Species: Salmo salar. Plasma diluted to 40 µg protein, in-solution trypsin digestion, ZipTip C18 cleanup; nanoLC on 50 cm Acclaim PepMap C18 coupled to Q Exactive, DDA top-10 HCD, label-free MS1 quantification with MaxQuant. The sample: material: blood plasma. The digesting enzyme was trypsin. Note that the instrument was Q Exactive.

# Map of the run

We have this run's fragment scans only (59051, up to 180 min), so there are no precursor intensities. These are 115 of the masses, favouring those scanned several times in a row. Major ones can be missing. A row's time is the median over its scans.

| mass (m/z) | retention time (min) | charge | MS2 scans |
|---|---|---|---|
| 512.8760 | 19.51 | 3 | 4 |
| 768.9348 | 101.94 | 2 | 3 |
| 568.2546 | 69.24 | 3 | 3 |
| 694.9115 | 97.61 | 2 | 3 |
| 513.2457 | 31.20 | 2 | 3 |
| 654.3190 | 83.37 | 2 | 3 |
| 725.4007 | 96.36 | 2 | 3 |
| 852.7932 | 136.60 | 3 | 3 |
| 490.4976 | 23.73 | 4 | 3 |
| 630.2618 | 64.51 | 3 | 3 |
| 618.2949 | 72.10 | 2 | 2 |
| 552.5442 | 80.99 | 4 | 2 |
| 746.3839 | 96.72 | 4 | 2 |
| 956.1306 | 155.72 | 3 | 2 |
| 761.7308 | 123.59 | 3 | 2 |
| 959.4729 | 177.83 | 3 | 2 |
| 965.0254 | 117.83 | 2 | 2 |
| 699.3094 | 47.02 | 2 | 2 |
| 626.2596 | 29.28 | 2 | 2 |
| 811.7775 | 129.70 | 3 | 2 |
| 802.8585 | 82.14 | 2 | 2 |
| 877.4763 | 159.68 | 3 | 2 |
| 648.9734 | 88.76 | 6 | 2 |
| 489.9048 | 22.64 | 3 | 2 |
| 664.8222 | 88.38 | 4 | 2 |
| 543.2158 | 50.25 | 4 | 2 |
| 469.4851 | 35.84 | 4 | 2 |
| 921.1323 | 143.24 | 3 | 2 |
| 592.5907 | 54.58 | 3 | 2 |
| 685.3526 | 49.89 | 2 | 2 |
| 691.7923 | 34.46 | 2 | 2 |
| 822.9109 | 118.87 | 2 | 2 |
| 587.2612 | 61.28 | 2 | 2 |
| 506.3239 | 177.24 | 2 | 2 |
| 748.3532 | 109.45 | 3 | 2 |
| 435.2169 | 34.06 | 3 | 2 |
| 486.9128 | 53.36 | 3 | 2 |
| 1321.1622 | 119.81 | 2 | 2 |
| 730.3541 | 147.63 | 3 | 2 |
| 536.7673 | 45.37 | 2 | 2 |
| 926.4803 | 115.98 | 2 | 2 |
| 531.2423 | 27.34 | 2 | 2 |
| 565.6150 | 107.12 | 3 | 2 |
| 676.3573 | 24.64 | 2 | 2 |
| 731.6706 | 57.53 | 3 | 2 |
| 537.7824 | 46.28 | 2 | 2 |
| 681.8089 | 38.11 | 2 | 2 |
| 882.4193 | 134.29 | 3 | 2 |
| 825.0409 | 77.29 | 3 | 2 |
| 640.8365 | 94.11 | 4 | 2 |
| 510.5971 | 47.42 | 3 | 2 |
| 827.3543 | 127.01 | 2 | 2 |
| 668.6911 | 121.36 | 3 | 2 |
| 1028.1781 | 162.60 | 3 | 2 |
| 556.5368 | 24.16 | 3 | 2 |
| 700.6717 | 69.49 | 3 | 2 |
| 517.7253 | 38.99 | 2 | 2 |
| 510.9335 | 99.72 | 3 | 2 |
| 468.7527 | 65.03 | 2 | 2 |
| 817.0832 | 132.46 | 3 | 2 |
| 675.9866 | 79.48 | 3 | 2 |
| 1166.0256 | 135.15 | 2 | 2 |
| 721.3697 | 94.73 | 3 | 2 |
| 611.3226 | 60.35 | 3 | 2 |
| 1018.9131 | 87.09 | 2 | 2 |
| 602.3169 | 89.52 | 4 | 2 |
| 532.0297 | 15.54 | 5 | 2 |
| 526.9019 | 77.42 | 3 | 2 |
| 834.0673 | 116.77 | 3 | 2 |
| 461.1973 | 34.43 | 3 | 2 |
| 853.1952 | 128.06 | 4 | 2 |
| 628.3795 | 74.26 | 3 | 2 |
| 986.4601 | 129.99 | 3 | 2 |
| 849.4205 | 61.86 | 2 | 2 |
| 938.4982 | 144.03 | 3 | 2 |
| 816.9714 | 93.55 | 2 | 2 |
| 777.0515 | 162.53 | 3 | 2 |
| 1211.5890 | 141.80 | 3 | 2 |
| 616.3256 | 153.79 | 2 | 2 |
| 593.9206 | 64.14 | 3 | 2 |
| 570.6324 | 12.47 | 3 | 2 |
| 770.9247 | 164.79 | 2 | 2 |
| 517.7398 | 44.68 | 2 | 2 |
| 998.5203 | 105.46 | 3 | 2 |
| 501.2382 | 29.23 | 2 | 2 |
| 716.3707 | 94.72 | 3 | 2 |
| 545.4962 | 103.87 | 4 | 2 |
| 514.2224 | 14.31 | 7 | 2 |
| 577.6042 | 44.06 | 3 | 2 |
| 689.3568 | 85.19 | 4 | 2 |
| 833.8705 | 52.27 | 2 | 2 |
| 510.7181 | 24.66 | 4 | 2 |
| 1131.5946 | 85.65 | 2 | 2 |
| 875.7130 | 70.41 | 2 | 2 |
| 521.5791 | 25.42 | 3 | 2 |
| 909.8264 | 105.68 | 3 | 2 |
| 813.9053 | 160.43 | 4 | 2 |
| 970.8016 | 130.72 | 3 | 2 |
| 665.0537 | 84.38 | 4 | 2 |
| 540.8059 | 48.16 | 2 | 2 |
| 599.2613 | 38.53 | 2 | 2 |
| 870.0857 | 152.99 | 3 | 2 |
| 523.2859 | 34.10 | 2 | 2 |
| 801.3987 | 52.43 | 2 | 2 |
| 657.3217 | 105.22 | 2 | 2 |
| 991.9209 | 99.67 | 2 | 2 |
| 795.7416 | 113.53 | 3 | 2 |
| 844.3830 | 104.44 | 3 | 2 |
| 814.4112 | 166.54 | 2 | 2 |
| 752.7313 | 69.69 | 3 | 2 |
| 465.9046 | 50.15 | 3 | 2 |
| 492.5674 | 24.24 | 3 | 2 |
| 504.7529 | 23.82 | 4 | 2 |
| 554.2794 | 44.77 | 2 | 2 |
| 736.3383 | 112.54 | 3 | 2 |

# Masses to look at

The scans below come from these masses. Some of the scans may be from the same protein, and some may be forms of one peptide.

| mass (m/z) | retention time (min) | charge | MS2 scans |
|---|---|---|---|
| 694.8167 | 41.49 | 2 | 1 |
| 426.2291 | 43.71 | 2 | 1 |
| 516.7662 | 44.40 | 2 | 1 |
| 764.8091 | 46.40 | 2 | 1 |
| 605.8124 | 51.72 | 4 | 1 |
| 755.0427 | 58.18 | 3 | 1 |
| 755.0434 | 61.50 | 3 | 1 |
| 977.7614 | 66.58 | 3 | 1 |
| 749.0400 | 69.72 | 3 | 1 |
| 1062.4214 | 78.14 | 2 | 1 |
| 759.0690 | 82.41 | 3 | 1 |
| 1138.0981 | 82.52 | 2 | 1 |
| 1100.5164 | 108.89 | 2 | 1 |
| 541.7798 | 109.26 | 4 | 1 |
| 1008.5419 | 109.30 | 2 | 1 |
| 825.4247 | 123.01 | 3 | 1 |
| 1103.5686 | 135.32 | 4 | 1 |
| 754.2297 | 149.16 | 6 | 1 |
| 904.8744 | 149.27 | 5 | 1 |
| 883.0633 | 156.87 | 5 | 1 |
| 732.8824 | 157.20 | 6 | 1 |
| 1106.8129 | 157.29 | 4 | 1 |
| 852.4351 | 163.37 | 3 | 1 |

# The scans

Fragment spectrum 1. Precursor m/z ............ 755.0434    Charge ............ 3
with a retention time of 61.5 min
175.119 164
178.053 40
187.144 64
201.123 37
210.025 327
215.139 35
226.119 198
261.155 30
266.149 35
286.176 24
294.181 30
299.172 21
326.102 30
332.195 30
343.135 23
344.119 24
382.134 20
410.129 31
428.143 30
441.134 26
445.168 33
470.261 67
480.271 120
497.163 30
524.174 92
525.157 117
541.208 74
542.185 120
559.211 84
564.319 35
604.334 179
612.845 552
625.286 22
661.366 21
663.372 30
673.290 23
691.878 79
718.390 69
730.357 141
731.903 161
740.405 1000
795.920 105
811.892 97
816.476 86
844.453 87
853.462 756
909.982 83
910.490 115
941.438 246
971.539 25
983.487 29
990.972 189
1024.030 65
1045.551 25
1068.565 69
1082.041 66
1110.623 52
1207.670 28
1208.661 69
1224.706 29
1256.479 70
Proposed peptides:
1. TN[Deamidated]GGNNPQPGTPPAPSSPFLRR	fairly confident, 90%
Protein: Coagulation factor VIIi (f7i, A0ABM3D8P3)
Ions assigned: 175.119 = y1, 480.271 = y8++, 564.319 = y10++, 612.845 = y11++, 663.372 = y12++, 691.878 = y13++, 740.405 = y14++, 909.982 = y17++, 1024.030 = y20++, 445.168 = b5, 559.211 = b6, 604.334 = y11-NH3++, 795.920 = y15-NH3++, 844.453 = y16-NH3++, 428.143 = b5-NH3, 542.185 = b6-NH3, 226.119 = internal PQ, 266.149 = internal PPA, 343.135 = internal GGNN, 344.119 = internal N[Deamidated]GGN, 910.490 = y17++ 13C

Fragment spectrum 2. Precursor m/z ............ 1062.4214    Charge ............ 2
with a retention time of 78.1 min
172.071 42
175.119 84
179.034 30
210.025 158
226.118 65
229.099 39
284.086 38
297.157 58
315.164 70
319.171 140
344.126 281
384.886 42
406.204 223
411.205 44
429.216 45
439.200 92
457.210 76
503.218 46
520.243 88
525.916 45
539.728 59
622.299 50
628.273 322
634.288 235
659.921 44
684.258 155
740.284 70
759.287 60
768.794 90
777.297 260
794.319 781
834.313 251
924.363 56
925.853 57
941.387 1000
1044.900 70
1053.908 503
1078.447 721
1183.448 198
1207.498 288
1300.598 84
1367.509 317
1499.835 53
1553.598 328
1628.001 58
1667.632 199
Proposed peptides:
1. C[Pyro-carbamidomethyl]LSLNGEC[Carbamidomethyl]EHFC[Carbamidomethyl]NNSGSR	leaning, 70%
2. something unlisted	doubtful, 30%
Protein: Coagulation factor VIIi (f7i, A0ABM3D8P3), if the peptide is right
Ions assigned: 175.119 = y1, 319.171 = y3, 406.204 = y4, 520.243 = y5, 634.288 = y6, 794.319 = y7, 941.387 = y8, 1078.447 = y9, 539.728 = y9++, 1207.498 = y10, 1367.509 = y11, 684.258 = y11++, 1553.598 = y13, 777.297 = y13++, 1667.632 = y14, 834.313 = y14++, 344.126 = b3, 457.210 = b4, 628.273 = b6, 1183.448 = b10, 503.218 = y5-NH3, 924.363 = y8-NH3, 925.853 = y16-NH3++, 439.200 = b4-H2O, 740.284 = b7-NH3, 229.099 = a2, 429.216 = a4, 1053.908 = parent-NH3++, 172.071 = internal NG, 297.157 = internal SLN-H2O, 315.164 = internal SLN

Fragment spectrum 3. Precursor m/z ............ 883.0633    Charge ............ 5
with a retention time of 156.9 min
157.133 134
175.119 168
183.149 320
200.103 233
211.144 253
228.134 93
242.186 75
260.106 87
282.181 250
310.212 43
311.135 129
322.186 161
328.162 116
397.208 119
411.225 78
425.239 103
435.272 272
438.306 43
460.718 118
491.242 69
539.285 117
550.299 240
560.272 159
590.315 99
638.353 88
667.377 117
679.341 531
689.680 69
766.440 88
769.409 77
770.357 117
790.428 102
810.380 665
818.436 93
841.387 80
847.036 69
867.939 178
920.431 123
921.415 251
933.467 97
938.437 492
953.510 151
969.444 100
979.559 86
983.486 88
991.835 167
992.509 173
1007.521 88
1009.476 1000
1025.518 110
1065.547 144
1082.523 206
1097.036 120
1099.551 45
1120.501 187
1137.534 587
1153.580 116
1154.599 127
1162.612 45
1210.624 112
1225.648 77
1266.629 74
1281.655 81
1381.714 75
Proposed peptides:
1. LAPLADNMQAQLKPLAENM[Oxidation]QAQLKPLVDNVQAQMEDLFR selected as M+3	leaning, 65%
2. LAPLADNMQAQLKPLAEN[Deamidated]M[Oxidation]QAQLKPLVDNVQAQMEDLFR selected as M+2	doubtful, 5%
3. something unlisted	doubtful, 30%
Protein: Type-4 ice-structuring protein (AFP4, B5X6Y1), if the peptide is right
Ions assigned (first sequence): 175.119 = y1, 322.186 = y2, 435.272 = y3, 550.299 = y4, 679.341 = y5, 810.380 = y6, 938.437 = y7, 1009.476 = y8, 1137.534 = y9, 282.181 = b3, 920.431 = y7-H2O, 921.415 = y7-NH3, 460.718 = y7-H2O++, 1120.501 = y9-NH3, 560.272 = y9-H2O++, 157.133 = a2, 183.149 = internal PL-CO, 200.103 = internal QA, 211.144 = internal PL, 228.134 = internal VQ, 242.186 = internal LK, 260.106 = internal MQ, 310.212 = internal PLV, 328.162 = internal QAQ, 397.208 = internal PLAD, 411.225 = internal PLAE, 425.239 = internal PLVD, 438.306 = internal KPLV, 539.285 = internal PLVDN, 638.353 = internal PLVDNV

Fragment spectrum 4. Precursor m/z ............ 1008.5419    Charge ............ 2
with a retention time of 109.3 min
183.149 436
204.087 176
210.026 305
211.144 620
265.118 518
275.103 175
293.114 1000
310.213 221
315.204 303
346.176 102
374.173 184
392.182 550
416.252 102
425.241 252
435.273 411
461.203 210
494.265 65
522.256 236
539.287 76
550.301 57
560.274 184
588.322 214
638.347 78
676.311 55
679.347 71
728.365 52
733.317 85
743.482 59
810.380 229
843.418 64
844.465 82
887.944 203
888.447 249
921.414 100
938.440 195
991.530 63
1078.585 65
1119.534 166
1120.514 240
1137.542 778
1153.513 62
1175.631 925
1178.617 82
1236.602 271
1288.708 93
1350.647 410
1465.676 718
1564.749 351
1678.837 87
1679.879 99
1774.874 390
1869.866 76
Proposed peptides:
1. LKPLVDNVQAQMEDLFR	fairly confident, 90%
Protein: Type-4 ice-structuring protein (AFP4, B5X6Y1)
Ions assigned: 435.273 = y3, 550.301 = y4, 679.347 = y5, 810.380 = y6, 938.440 = y7, 1137.542 = y9, 1236.602 = y10, 1350.647 = y11, 1465.676 = y12, 1564.749 = y13, 1774.874 = y15, 887.944 = y15++, 921.414 = y7-NH3, 1119.534 = y9-H2O, 1120.514 = y9-NH3, 560.274 = y9-H2O++, 310.213 = internal PLV, 425.241 = internal PLVD, 638.347 = internal PLVDNV, 888.447 = y15++ 13C

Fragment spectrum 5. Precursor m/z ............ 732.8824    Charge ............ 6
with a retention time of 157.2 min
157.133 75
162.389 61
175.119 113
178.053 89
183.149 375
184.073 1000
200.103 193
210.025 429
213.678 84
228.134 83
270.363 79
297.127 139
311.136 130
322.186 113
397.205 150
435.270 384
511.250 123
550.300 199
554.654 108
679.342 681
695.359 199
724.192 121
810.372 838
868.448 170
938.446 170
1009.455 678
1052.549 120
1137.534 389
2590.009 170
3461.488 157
Relative to scan 4, this peptide measures about 2376.18 Da heavier. The peaks in common include that scan's y3, y4, y5, y6, y7 and y9.
Proposed peptides:
1. LAPLADNMQAQLKPLAENMQAQLKPLVDNVQAQMEDLFR	tentative, 60%
2. something unlisted	tentative, 40%
Protein: Type-4 ice-structuring protein (AFP4, B5X6Y1), if the peptide is right
Ions assigned: 175.119 = y1, 322.186 = y2, 435.270 = y3, 550.300 = y4, 679.342 = y5, 810.372 = y6, 938.446 = y7, 1137.534 = y9, 695.359 = b7, 157.133 = a2, 200.103 = internal QA, 228.134 = internal VQ, 397.205 = internal PLAD, 511.250 = internal PLADN

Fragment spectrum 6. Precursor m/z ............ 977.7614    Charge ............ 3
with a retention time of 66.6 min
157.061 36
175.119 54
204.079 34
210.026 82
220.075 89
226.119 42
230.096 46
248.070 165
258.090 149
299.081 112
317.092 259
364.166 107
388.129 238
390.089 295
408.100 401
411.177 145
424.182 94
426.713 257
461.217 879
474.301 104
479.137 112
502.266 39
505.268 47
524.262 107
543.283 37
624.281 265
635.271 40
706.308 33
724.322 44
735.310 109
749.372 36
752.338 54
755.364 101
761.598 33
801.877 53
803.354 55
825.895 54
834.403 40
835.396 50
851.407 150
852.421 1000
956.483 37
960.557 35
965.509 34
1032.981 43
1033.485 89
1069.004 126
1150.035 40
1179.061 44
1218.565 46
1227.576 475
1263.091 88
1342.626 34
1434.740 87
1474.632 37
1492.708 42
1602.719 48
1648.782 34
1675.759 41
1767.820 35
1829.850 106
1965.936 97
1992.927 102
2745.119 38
Proposed peptides:
1. C[Carbamidomethyl]SC[Carbamidomethyl]APGYALGEDGRQC[Carbamidomethyl]VAQVQYPC[Carbamidomethyl]GK	fairly confident, 90%
Protein: Coagulation factor VIIi (f7i, A0ABM3D8P3)
Ions assigned: 364.166 = y3, 461.217 = y4, 624.281 = y5, 752.338 = y6, 851.407 = y7, 825.895 = y14++, 1032.981 = y18++, 1150.035 = y20++, 248.070 = b2, 408.100 = b3, 479.137 = b4, 735.310 = y6-NH3, 1033.485 = y9-NH3, 1218.565 = y22-NH3++, 390.089 = b3-H2O, 220.075 = a2, 226.119 = internal APG, 502.266 = internal PGYAL

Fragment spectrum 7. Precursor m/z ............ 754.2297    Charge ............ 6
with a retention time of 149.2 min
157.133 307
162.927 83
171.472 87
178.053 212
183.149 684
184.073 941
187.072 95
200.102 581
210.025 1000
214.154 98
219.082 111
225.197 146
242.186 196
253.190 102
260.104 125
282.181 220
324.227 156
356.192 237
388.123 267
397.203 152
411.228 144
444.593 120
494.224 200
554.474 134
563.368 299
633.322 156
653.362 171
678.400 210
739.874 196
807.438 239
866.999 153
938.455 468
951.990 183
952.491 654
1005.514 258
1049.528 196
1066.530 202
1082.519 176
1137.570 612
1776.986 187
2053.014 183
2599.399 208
Proposed peptides:
1. LAPLADNMQAQLKPLAENMQAQLKPLVDNVQAQMEDLFRK	tentative, 60%
2. something unlisted	tentative, 40%
Protein: Type-4 ice-structuring protein (AFP4, B5X6Y1), if the peptide is right
Ions assigned: 563.368 = y4, 678.400 = y5, 807.438 = y6, 1066.530 = y8, 1137.570 = y9, 633.322 = y10++, 739.874 = y12++, 951.990 = y16++, 282.181 = b3, 1049.528 = y8-NH3, 157.133 = a2

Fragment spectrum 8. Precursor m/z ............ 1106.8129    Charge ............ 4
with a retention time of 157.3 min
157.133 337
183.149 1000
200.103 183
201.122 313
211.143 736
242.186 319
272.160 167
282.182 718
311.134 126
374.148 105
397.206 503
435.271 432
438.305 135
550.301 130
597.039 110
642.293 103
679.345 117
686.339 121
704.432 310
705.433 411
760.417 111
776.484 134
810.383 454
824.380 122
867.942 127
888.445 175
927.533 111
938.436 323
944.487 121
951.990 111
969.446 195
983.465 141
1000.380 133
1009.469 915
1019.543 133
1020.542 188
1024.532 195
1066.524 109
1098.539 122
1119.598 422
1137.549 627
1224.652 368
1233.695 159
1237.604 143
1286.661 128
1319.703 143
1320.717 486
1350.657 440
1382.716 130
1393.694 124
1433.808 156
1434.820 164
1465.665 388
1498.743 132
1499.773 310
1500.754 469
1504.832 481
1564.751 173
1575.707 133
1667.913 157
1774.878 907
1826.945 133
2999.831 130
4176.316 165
Relative to scan 4, the neutral mass is about 2408.15 Da heavier. The peaks in common include that scan's y5, y6, y7, y9, y11, y12, y13 and y15.
Proposed peptides:
1. LAPLADNM[Oxidation]QAQLKPLAENM[Oxidation]QAQLKPLVDNVQAQMEDLFR	fairly confident, 90%
Protein: Type-4 ice-structuring protein (AFP4, B5X6Y1)
Ions assigned: 435.271 = y3, 550.301 = y4, 679.345 = y5, 810.383 = y6, 938.436 = y7, 1009.469 = y8, 1137.549 = y9, 1350.657 = y11, 1465.665 = y12, 1564.751 = y13, 1774.878 = y15, 951.990 = y16++, 282.182 = b3, 1498.743 = y26-H2O++, 1393.694 = b13-NH3, 157.133 = a2, 397.206 = internal PLAD, 438.305 = internal KPLV

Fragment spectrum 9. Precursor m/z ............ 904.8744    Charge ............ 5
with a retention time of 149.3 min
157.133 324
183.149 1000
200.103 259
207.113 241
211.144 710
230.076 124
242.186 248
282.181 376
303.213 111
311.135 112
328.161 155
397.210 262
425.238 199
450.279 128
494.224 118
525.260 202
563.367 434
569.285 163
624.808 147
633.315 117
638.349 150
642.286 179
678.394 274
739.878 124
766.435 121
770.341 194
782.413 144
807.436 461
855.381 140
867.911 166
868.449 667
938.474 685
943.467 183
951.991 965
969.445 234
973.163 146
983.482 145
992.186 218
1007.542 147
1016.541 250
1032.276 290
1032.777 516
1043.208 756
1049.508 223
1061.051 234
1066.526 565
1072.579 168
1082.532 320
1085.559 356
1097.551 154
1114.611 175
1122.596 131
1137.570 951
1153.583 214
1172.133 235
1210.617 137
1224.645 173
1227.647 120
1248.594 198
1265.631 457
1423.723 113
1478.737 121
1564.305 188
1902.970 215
Proposed peptides:
1. LAPLADNMQAQLKPLAENMQAQLKPLVDNVQAQMEDLFRK	fairly confident, 90%
Protein: Type-4 ice-structuring protein (AFP4, B5X6Y1)
Ions assigned: 303.213 = y2, 450.279 = y3, 563.367 = y4, 678.394 = y5, 807.436 = y6, 938.474 = y7, 1066.526 = y8, 1137.570 = y9, 569.285 = y9++, 1265.631 = y10, 633.315 = y10++, 1478.737 = y12, 739.878 = y12++, 1902.970 = y16, 951.991 = y16++, 1072.579 = y18++, 1172.133 = y20++, 1085.559 = y28+++, 282.181 = b3, 1049.508 = y8-NH3, 525.260 = y8-NH3++, 1248.594 = y10-NH3, 624.808 = y10-NH3++, 943.467 = y16-NH3++, 1227.647 = y21-NH3++, 157.133 = a2, 183.149 = internal PL-CO, 200.103 = internal QA, 211.144 = internal PL, 230.076 = internal DN, 242.186 = internal LK, 328.161 = internal QAQ, 397.210 = internal PLAD, 425.238 = internal PLVD, 638.349 = internal PLVDNV, 642.286 = internal PLADNM

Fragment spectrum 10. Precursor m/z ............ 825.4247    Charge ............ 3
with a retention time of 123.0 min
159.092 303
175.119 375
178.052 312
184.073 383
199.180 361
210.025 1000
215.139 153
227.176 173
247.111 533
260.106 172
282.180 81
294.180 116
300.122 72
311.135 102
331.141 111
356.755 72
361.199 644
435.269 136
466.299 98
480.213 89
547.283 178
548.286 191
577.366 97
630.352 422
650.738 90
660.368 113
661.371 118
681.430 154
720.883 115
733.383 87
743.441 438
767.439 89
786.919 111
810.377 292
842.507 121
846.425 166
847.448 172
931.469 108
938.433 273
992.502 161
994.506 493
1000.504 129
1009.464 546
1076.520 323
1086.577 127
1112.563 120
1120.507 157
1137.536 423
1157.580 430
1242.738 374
Compared with scan 4, the neutral mass is about 458.18 Da heavier. The peaks in common include scan 4's y3, y6, y7 and y9.
Proposed peptides:
1. MQAQLKPLVDNVQAQMEDLFR	fairly confident, 90%
Protein: Type-4 ice-structuring protein (AFP4, B5X6Y1)
Ions assigned: 175.119 = y1, 435.269 = y3, 810.377 = y6, 938.433 = y7, 1009.464 = y8, 1137.536 = y9, 260.106 = b2, 331.141 = b3, 733.383 = b13++, 1120.507 = y9-NH3, 660.368 = b12-H2O++

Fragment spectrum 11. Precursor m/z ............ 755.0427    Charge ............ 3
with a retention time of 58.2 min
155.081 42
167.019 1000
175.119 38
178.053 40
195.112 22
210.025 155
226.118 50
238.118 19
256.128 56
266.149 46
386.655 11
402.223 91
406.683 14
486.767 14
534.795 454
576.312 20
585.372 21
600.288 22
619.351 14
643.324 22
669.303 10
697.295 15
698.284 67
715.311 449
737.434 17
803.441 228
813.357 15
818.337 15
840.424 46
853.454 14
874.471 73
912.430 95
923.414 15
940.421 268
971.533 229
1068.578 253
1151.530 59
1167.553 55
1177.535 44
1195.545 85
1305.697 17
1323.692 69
Proposed peptides:
1. RTNGGNN[Deamidated]PQPGTPPAPSSPFLR	leaning, 65%
2. RTN[Deamidated]GGNNPQPGTPPAPSSPFLR	doubtful, 20%
3. something unlisted	doubtful, 15%
Protein: Coagulation factor VIIi (f7i, A0ABM3D8P3)
Ions assigned (first sequence): 175.119 = y1, 619.351 = y5, 803.441 = y7, 402.223 = y7++, 874.471 = y8, 971.533 = y9, 1068.578 = y10, 534.795 = y10++, 1323.692 = y13, 600.288 = b6, 715.311 = b7, 406.683 = b8++, 940.421 = b9, 1195.545 = b12, 576.312 = y11-H2O++, 1305.697 = y13-H2O, 697.295 = b7-H2O, 698.284 = b7-NH3, 1177.535 = b12-H2O, 912.430 = a9, 1167.553 = a12, 155.081 = internal PG, 195.112 = internal PP, 226.118 = internal PQ, 238.118 = internal PGT-H2O, 256.128 = internal PGT, 266.149 = internal PPA

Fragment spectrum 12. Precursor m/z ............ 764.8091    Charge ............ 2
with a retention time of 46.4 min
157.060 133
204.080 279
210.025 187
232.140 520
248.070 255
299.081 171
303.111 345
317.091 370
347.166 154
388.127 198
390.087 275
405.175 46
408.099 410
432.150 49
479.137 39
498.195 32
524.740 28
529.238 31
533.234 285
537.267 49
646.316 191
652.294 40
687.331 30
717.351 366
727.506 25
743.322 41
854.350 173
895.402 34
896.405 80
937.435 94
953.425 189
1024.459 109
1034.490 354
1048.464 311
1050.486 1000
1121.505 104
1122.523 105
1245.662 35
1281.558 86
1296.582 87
Compared with scan 6, the neutral mass is about 1402.66 Da lighter. The peaks in common include that scan's b2, b3 and b4.
Proposed peptides:
1. C[Carbamidomethyl]SC[Carbamidomethyl]AP[Oxidation]GYALGEDGR	tentative, 55%
2. something unlisted	tentative, 45%
Protein: Coagulation factor VIIi (f7i, A0ABM3D8P3), if the peptide is right
Ions assigned: 232.140 = y2, 347.166 = y3, 533.234 = y5, 646.316 = y6, 717.351 = y7, 937.435 = y9, 1050.486 = y10, 1281.558 = y12, 248.070 = b2, 408.099 = b3, 479.137 = b4, 390.087 = b3-H2O, 405.175 = internal AP[Oxidation]GY

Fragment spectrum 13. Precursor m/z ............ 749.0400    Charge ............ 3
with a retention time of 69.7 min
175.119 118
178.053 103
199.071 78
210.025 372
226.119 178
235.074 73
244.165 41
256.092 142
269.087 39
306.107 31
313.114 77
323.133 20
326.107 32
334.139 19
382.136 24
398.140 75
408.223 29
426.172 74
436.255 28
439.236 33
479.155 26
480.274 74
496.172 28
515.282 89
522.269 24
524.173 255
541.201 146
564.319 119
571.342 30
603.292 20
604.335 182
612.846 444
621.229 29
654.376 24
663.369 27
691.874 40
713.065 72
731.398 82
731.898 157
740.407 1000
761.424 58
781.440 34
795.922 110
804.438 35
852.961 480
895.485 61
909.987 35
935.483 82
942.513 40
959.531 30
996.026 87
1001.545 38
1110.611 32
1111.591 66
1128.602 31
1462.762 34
Compared with scan 1, the neutral mass is about 18.01 Da lighter. The peaks in common include scan 1's y1, y8++, y10++, y11++, y12++, y13++, y14++ and y17++. Shifted by that mass: scan 1's b6 to 541.201.
Proposed peptides:
1. TN[Ammonia-loss]GGNNPQPGTPPAPSSPFLRR	leaning, 70%
2. something unlisted	doubtful, 30%
Protein: Coagulation factor VIIi (f7i, A0ABM3D8P3), if the peptide is right
Ions assigned: 175.119 = y1, 480.274 = y8++, 564.319 = y10++, 612.846 = y11++, 663.369 = y12++, 691.874 = y13++, 740.407 = y14++, 804.438 = y15++, 852.961 = y16++, 909.987 = y17++, 199.071 = b2, 256.092 = b3, 313.114 = b4, 541.201 = b6, 942.513 = y8-NH3, 1110.611 = y10-NH3, 604.335 = y11-NH3++, 731.398 = y14-H2O++, 731.898 = y14-NH3++, 795.922 = y15-NH3++, 524.173 = b6-NH3, 621.229 = b7-NH3, 226.119 = internal PQ, 326.107 = internal N[Ammonia-loss]GGN

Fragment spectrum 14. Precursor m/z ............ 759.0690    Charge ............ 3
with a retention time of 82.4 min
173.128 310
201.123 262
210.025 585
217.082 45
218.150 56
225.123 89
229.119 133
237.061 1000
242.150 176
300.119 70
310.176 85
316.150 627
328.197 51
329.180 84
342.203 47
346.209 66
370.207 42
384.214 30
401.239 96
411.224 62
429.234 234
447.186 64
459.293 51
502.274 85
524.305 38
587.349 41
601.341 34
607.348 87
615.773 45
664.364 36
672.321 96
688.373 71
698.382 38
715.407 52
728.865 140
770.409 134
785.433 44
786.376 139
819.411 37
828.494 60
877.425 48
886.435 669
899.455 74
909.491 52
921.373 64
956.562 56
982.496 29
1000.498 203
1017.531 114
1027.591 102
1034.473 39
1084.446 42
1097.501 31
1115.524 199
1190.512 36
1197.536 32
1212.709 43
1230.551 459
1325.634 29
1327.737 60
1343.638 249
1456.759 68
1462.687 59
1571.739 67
Proposed peptides:
1. IQSETFLEDGKAQLQQIQAK	confident, 99%
Protein: Type-4 ice-structuring protein (AFP4, B5X6Y1)
Ions assigned: 218.150 = y2, 346.209 = y3, 459.293 = y4, 587.349 = y5, 715.407 = y6, 828.494 = y7, 956.562 = y8, 1027.591 = y9, 1212.709 = y11, 1327.737 = y12, 664.364 = y12++, 1456.759 = y13, 785.433 = y14++, 909.491 = y16++, 1017.531 = y18++, 242.150 = b2, 329.180 = b3, 819.411 = b7, 201.123 = y2-NH3, 328.197 = y3-H2O, 698.382 = y6-NH3, 225.123 = b2-NH3

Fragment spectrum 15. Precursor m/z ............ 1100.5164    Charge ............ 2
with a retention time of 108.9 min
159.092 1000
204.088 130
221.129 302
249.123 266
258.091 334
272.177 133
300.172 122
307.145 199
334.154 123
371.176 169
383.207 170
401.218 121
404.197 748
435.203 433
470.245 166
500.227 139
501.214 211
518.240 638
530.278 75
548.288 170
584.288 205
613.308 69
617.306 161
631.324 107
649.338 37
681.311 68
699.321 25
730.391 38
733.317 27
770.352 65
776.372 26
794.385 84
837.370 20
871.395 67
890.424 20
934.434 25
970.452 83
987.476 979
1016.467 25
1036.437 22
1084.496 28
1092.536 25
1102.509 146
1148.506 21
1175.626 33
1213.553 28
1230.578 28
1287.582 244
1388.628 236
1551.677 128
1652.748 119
Proposed peptides:
1. TFWLTYTGQDPC[Carbamidomethyl]LVNPC[Carbamidomethyl]K	confident, 99%
Protein: Coagulation factor VIIi (f7i, A0ABM3D8P3)
Ions assigned: 307.145 = y2, 404.197 = y3, 518.240 = y4, 617.306 = y5, 730.391 = y6, 890.424 = y7, 987.476 = y8, 1102.509 = y9, 1230.578 = y10, 1287.582 = y11, 1388.628 = y12, 1551.677 = y13, 1652.748 = y14, 249.123 = b2, 435.203 = b3, 548.288 = b4, 649.338 = b5, 970.452 = b8, 1213.553 = b10, 500.227 = y4-H2O, 501.214 = y4-NH3, 1084.496 = y9-H2O, 530.278 = b4-H2O, 631.324 = b5-H2O, 794.385 = b6-H2O, 221.129 = a2, 258.091 = internal PC[Carbamidomethyl], 272.177 = internal WL-CO, 300.172 = internal WL, 334.154 = internal FW, 371.176 = internal PC[Carbamidomethyl]L, 383.207 = internal WLT-H2O, 401.218 = internal WLT, 470.245 = internal PC[Carbamidomethyl]LV, 584.288 = internal PC[Carbamidomethyl]LVN, 159.092 = immonium W

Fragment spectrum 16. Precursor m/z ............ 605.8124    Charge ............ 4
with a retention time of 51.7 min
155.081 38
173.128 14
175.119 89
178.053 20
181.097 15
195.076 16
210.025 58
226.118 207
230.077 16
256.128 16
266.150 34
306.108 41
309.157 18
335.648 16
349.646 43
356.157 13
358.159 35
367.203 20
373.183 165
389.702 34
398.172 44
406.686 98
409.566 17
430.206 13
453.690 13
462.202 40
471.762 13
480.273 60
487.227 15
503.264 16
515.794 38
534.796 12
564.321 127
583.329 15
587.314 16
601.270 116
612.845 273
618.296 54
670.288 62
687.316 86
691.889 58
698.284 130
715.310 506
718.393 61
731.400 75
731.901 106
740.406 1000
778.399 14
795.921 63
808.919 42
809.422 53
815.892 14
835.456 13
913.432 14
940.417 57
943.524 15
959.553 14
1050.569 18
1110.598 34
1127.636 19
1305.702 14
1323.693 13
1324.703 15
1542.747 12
Proposed peptides:
1. RTN[Deamidated]GGNNPQPGTPPAPSSPFLRR selected as M+1	fairly confident, 90%
Protein: Coagulation factor VIIi (f7i, A0ABM3D8P3)
Ions assigned: 175.119 = y1, 959.553 = y8, 480.273 = y8++, 515.794 = y9++, 1127.636 = y10, 564.321 = y10++, 612.845 = y11++, 691.889 = y13++, 740.406 = y14++, 373.183 = b3, 430.206 = b4, 487.227 = b5, 601.270 = b6, 715.310 = b7, 358.159 = b7++, 406.686 = b8++, 940.417 = b9, 471.762 = y8-NH3++, 1110.598 = y10-NH3, 731.400 = y14-H2O++, 731.901 = y14-NH3++, 795.921 = y15-NH3++, 356.157 = b3-NH3, 698.284 = b7-NH3, 349.646 = b7-NH3++, 398.172 = b8-NH3++, 462.202 = b9-NH3++, 687.316 = a7, 155.081 = internal PG, 226.118 = internal PQ, 230.077 = internal N[Deamidated]GG, 256.128 = internal PGT, 266.150 = internal PPA

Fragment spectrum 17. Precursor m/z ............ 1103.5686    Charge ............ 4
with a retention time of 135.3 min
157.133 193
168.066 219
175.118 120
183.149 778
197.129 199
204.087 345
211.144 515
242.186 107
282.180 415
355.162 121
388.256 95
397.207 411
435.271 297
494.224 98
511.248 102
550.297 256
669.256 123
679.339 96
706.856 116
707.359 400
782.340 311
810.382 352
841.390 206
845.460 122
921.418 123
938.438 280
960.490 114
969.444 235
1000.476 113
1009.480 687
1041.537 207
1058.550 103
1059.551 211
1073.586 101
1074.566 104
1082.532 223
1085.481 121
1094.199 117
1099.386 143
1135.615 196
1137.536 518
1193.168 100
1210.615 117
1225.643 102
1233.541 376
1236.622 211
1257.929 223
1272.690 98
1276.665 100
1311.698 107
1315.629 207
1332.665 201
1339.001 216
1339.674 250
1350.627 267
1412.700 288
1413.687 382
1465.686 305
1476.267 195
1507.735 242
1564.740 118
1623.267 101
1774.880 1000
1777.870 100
Proposed peptides:
1. LAPLADNMQAQLKPLAENM[Oxidation]QAQLKPLVDNVQAQMEDLFR selected as M+3	tentative, 45%
2. LAPLADNM[Oxidation]QAQLKPLAENMQAQLKPLVDNVQAQMEDLFR selected as M+3	doubtful, 20%
3. LAPLADN[Deamidated]MQAQLKPLAENM[Oxidation]QAQLKPLVDNVQAQMEDLFR selected as M+2	doubtful, 10%
4. something unlisted	doubtful, 25%
Protein: Type-4 ice-structuring protein (AFP4, B5X6Y1), if the peptide is right
Ions assigned (first sequence): 175.118 = y1, 435.271 = y3, 550.297 = y4, 679.339 = y5, 810.382 = y6, 938.438 = y7, 1009.480 = y8, 1137.536 = y9, 1465.686 = y12, 1564.740 = y13, 1774.880 = y15, 282.180 = b3, 921.418 = y7-NH3, 157.133 = a2, 397.207 = internal PLAD, 511.248 = internal PLADN

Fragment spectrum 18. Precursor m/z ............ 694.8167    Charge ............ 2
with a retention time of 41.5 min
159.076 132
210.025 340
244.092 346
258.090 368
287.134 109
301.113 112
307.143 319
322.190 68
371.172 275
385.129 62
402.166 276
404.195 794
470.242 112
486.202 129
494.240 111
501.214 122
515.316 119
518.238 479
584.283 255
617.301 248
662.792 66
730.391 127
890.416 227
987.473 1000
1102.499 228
Relative to scan 15, this peptide measures about 811.40 Da lighter. Recurring here: that scan's y2, y3, y4, y5, y6, y7, y8 and y9.
Proposed peptides:
1. TGQDPC[Carbamidomethyl]LVNPC[Carbamidomethyl]K	confident, 99%
Protein: Coagulation factor VIIi (f7i, A0ABM3D8P3)
Ions assigned: 307.143 = y2, 404.195 = y3, 518.238 = y4, 617.301 = y5, 730.391 = y6, 890.416 = y7, 987.473 = y8, 494.240 = y8++, 1102.499 = y9, 159.076 = b2, 287.134 = b3, 402.166 = b4, 501.214 = y4-NH3, 244.092 = internal QD, 258.090 = internal PC[Carbamidomethyl], 301.113 = internal GQD, 371.172 = internal PC[Carbamidomethyl]L, 470.242 = internal PC[Carbamidomethyl]LV, 486.202 = internal DPC[Carbamidomethyl]L, 584.283 = internal PC[Carbamidomethyl]LVN

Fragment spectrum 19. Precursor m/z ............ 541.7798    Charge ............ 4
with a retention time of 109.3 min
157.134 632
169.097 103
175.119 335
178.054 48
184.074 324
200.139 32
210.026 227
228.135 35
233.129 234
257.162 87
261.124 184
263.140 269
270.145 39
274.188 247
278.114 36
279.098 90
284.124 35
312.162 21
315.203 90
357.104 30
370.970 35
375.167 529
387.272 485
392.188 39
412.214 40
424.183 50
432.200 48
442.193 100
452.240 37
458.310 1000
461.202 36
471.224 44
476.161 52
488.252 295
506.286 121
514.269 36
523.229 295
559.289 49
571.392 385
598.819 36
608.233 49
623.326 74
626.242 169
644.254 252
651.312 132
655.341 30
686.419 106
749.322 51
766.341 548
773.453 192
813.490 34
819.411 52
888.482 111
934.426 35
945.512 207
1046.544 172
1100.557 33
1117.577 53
Proposed peptides:
1. AIPYNLYDPATGDSDIALVR	confident, 99%
Protein: Coagulation factor VIIi (f7i, A0ABM3D8P3)
Ions assigned: 175.119 = y1, 274.188 = y2, 387.272 = y3, 458.310 = y4, 571.392 = y5, 686.419 = y6, 773.453 = y7, 888.482 = y8, 945.512 = y9, 1046.544 = y10, 1117.577 = y11, 559.289 = b5, 257.162 = y2-NH3, 598.819 = y12-H2O++, 655.341 = b6-NH3, 157.134 = a2, 169.097 = internal PA, 200.139 = internal NL-CO, 228.135 = internal NL, 233.129 = internal PY-CO, 261.124 = internal PY, 270.145 = internal PAT, 278.114 = internal YN, 279.098 = internal YD, 284.124 = internal DPA, 375.167 = internal PYN, 442.193 = internal PATGD, 488.252 = internal IPYN, 651.312 = internal PYNLY, 766.341 = internal PYNLYD

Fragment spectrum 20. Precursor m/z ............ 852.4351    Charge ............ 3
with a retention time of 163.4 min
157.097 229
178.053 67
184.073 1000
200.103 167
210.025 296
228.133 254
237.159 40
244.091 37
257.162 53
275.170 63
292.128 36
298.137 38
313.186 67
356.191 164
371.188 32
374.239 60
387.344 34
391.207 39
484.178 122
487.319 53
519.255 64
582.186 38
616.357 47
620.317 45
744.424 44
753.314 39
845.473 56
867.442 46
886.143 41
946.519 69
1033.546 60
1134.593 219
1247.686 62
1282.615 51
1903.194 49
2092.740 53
Proposed peptides:
1. [Carbamyl]-LAQYFQDLSAQLTSTTQELVQK	fairly confident, 90%
Protein: Type-4 ice-structuring protein (AFP4, B5X6Y1)
Ions assigned: 275.170 = y2, 374.239 = y3, 487.319 = y4, 616.357 = y5, 744.424 = y6, 845.473 = y7, 946.519 = y8, 1033.546 = y9, 1134.593 = y10, 1247.686 = y11, 157.097 = b1, 228.133 = b2, 356.191 = b3, 519.255 = b4, 257.162 = y2-H2O, 313.186 = internal AQL

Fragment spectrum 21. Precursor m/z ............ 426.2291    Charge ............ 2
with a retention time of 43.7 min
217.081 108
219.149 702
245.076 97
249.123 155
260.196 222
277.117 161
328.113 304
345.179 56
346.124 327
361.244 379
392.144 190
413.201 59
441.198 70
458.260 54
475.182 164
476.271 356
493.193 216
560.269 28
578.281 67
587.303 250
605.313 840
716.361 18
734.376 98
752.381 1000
Proposed peptides:
1. VFEDTLK	confident, 99%
Protein: Coagulation factor VIIi (f7i, A0ABM3D8P3)
Ions assigned: 260.196 = y2, 361.244 = y3, 476.271 = y4, 605.313 = y5, 752.381 = y6, 458.260 = y4-H2O, 587.303 = y5-H2O, 734.376 = y6-H2O, 219.149 = a2, 217.081 = internal DT, 245.076 = internal ED, 249.123 = internal FE-CO, 277.117 = internal FE, 328.113 = internal EDT-H2O, 346.124 = internal EDT, 392.144 = internal FED, 493.193 = internal FEDT

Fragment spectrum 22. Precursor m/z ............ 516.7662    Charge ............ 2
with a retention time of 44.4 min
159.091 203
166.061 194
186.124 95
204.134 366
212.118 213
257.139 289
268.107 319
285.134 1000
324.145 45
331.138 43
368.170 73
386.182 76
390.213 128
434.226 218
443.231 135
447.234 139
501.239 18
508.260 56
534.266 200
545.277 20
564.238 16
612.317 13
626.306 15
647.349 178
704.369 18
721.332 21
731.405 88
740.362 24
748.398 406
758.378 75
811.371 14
Proposed peptides:
1. FHTLSGWGK	confident, 99%
Protein: Coagulation factor VIIi (f7i, A0ABM3D8P3)
Ions assigned: 204.134 = y2, 390.213 = y3, 447.234 = y4, 534.266 = y5, 647.349 = y6, 748.398 = y7, 443.231 = y8++, 285.134 = b2, 386.182 = b3, 186.124 = y2-H2O, 434.226 = y8-H2O++, 368.170 = b3-H2O, 257.139 = a2, 331.138 = internal SGW, 159.091 = immonium W

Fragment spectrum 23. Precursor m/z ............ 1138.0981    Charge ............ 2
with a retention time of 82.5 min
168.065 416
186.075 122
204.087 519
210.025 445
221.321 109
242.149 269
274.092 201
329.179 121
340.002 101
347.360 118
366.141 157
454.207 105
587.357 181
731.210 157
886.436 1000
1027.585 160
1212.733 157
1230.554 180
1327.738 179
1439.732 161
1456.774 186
Same neutral mass as scan 14, in a different charge state and at about the same time. Shared peaks include that scan's b2, b3, y5, y9, y12 and y13.
Proposed peptides:
1. IQSETFLEDGKAQLQQIQAK	fairly confident, 90%
Protein: Type-4 ice-structuring protein (AFP4, B5X6Y1)
Ions assigned: 587.357 = y5, 1027.585 = y9, 1327.738 = y12, 1456.774 = y13, 242.149 = b2, 329.179 = b3, 1439.732 = y13-NH3

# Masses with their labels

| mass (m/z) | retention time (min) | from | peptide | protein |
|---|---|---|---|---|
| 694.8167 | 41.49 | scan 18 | TGQDPC[Carbamidomethyl]LVNPC[Carbamidomethyl]K | f7i |
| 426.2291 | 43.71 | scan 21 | VFEDTLK | f7i |
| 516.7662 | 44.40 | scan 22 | FHTLSGWGK | f7i |
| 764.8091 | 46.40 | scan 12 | C[Carbamidomethyl]SC[Carbamidomethyl]AP[Oxidation]GYALGEDGR (uncertain) | f7i, if the peptide is right |
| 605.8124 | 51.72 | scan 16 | RTN[Deamidated]GGNNPQPGTPPAPSSPFLRR selected as M+1 | f7i |
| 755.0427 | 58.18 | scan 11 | RTNGGNN[Deamidated]PQPGTPPAPSSPFLR (site uncertain) | f7i |
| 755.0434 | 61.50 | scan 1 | TN[Deamidated]GGNNPQPGTPPAPSSPFLRR | f7i |
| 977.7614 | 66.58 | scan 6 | C[Carbamidomethyl]SC[Carbamidomethyl]APGYALGEDGRQC[Carbamidomethyl]VAQVQYPC[Carbamidomethyl]GK | f7i |
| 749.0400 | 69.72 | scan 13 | TN[Ammonia-loss]GGNNPQPGTPPAPSSPFLRR (uncertain) | f7i, if the peptide is right |
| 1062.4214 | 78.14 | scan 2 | C[Pyro-carbamidomethyl]LSLNGEC[Carbamidomethyl]EHFC[Carbamidomethyl]NNSGSR (uncertain) | f7i, if the peptide is right |
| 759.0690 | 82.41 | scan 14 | IQSETFLEDGKAQLQQIQAK | AFP4 |
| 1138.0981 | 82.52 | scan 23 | IQSETFLEDGKAQLQQIQAK | AFP4 |
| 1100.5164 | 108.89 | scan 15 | TFWLTYTGQDPC[Carbamidomethyl]LVNPC[Carbamidomethyl]K | f7i |
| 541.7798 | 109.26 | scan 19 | AIPYNLYDPATGDSDIALVR | f7i |
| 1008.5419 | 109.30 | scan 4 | LKPLVDNVQAQMEDLFR | AFP4 |
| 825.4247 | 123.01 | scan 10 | MQAQLKPLVDNVQAQMEDLFR | AFP4 |
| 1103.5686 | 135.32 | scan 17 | LAPLADNMQAQLKPLAENM[Oxidation]QAQLKPLVDNVQAQMEDLFR selected as M+3 (only a guess) | AFP4, if the peptide is right |
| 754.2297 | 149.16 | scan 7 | LAPLADNMQAQLKPLAENMQAQLKPLVDNVQAQMEDLFRK (uncertain) | AFP4, if the peptide is right |
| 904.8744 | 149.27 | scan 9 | LAPLADNMQAQLKPLAENMQAQLKPLVDNVQAQMEDLFRK | AFP4 |
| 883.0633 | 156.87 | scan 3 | LAPLADNMQAQLKPLAENM[Oxidation]QAQLKPLVDNVQAQMEDLFR selected as M+3 (uncertain) | AFP4, if the peptide is right |
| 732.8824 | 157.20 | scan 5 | LAPLADNMQAQLKPLAENMQAQLKPLVDNVQAQMEDLFR (uncertain) | AFP4, if the peptide is right |
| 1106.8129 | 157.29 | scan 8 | LAPLADNM[Oxidation]QAQLKPLAENM[Oxidation]QAQLKPLVDNVQAQMEDLFR | AFP4 |
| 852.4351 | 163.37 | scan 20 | [Carbamyl]-LAQYFQDLSAQLTSTTQELVQK | AFP4 |

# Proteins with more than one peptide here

- Scans 1, 6, 11, 15, 16, 18, 19, 21 and 22: 9 peptides of Coagulation factor VIIi (f7i, A0ABM3D8P3). These scans cover residues 76-93, 121-127, 148-173, 262-281 and 312-343 of its 480 residues. Scans 2, 12 and 13 may belong here too.
- Scans 4, 8, 9, 10, 14, 20 and 23: 6 peptides of Type-4 ice-structuring protein (AFP4, B5X6Y1). These scans cover residues 29-110 of its 120 residues. Scans 3, 5, 7 and 17 may belong here too.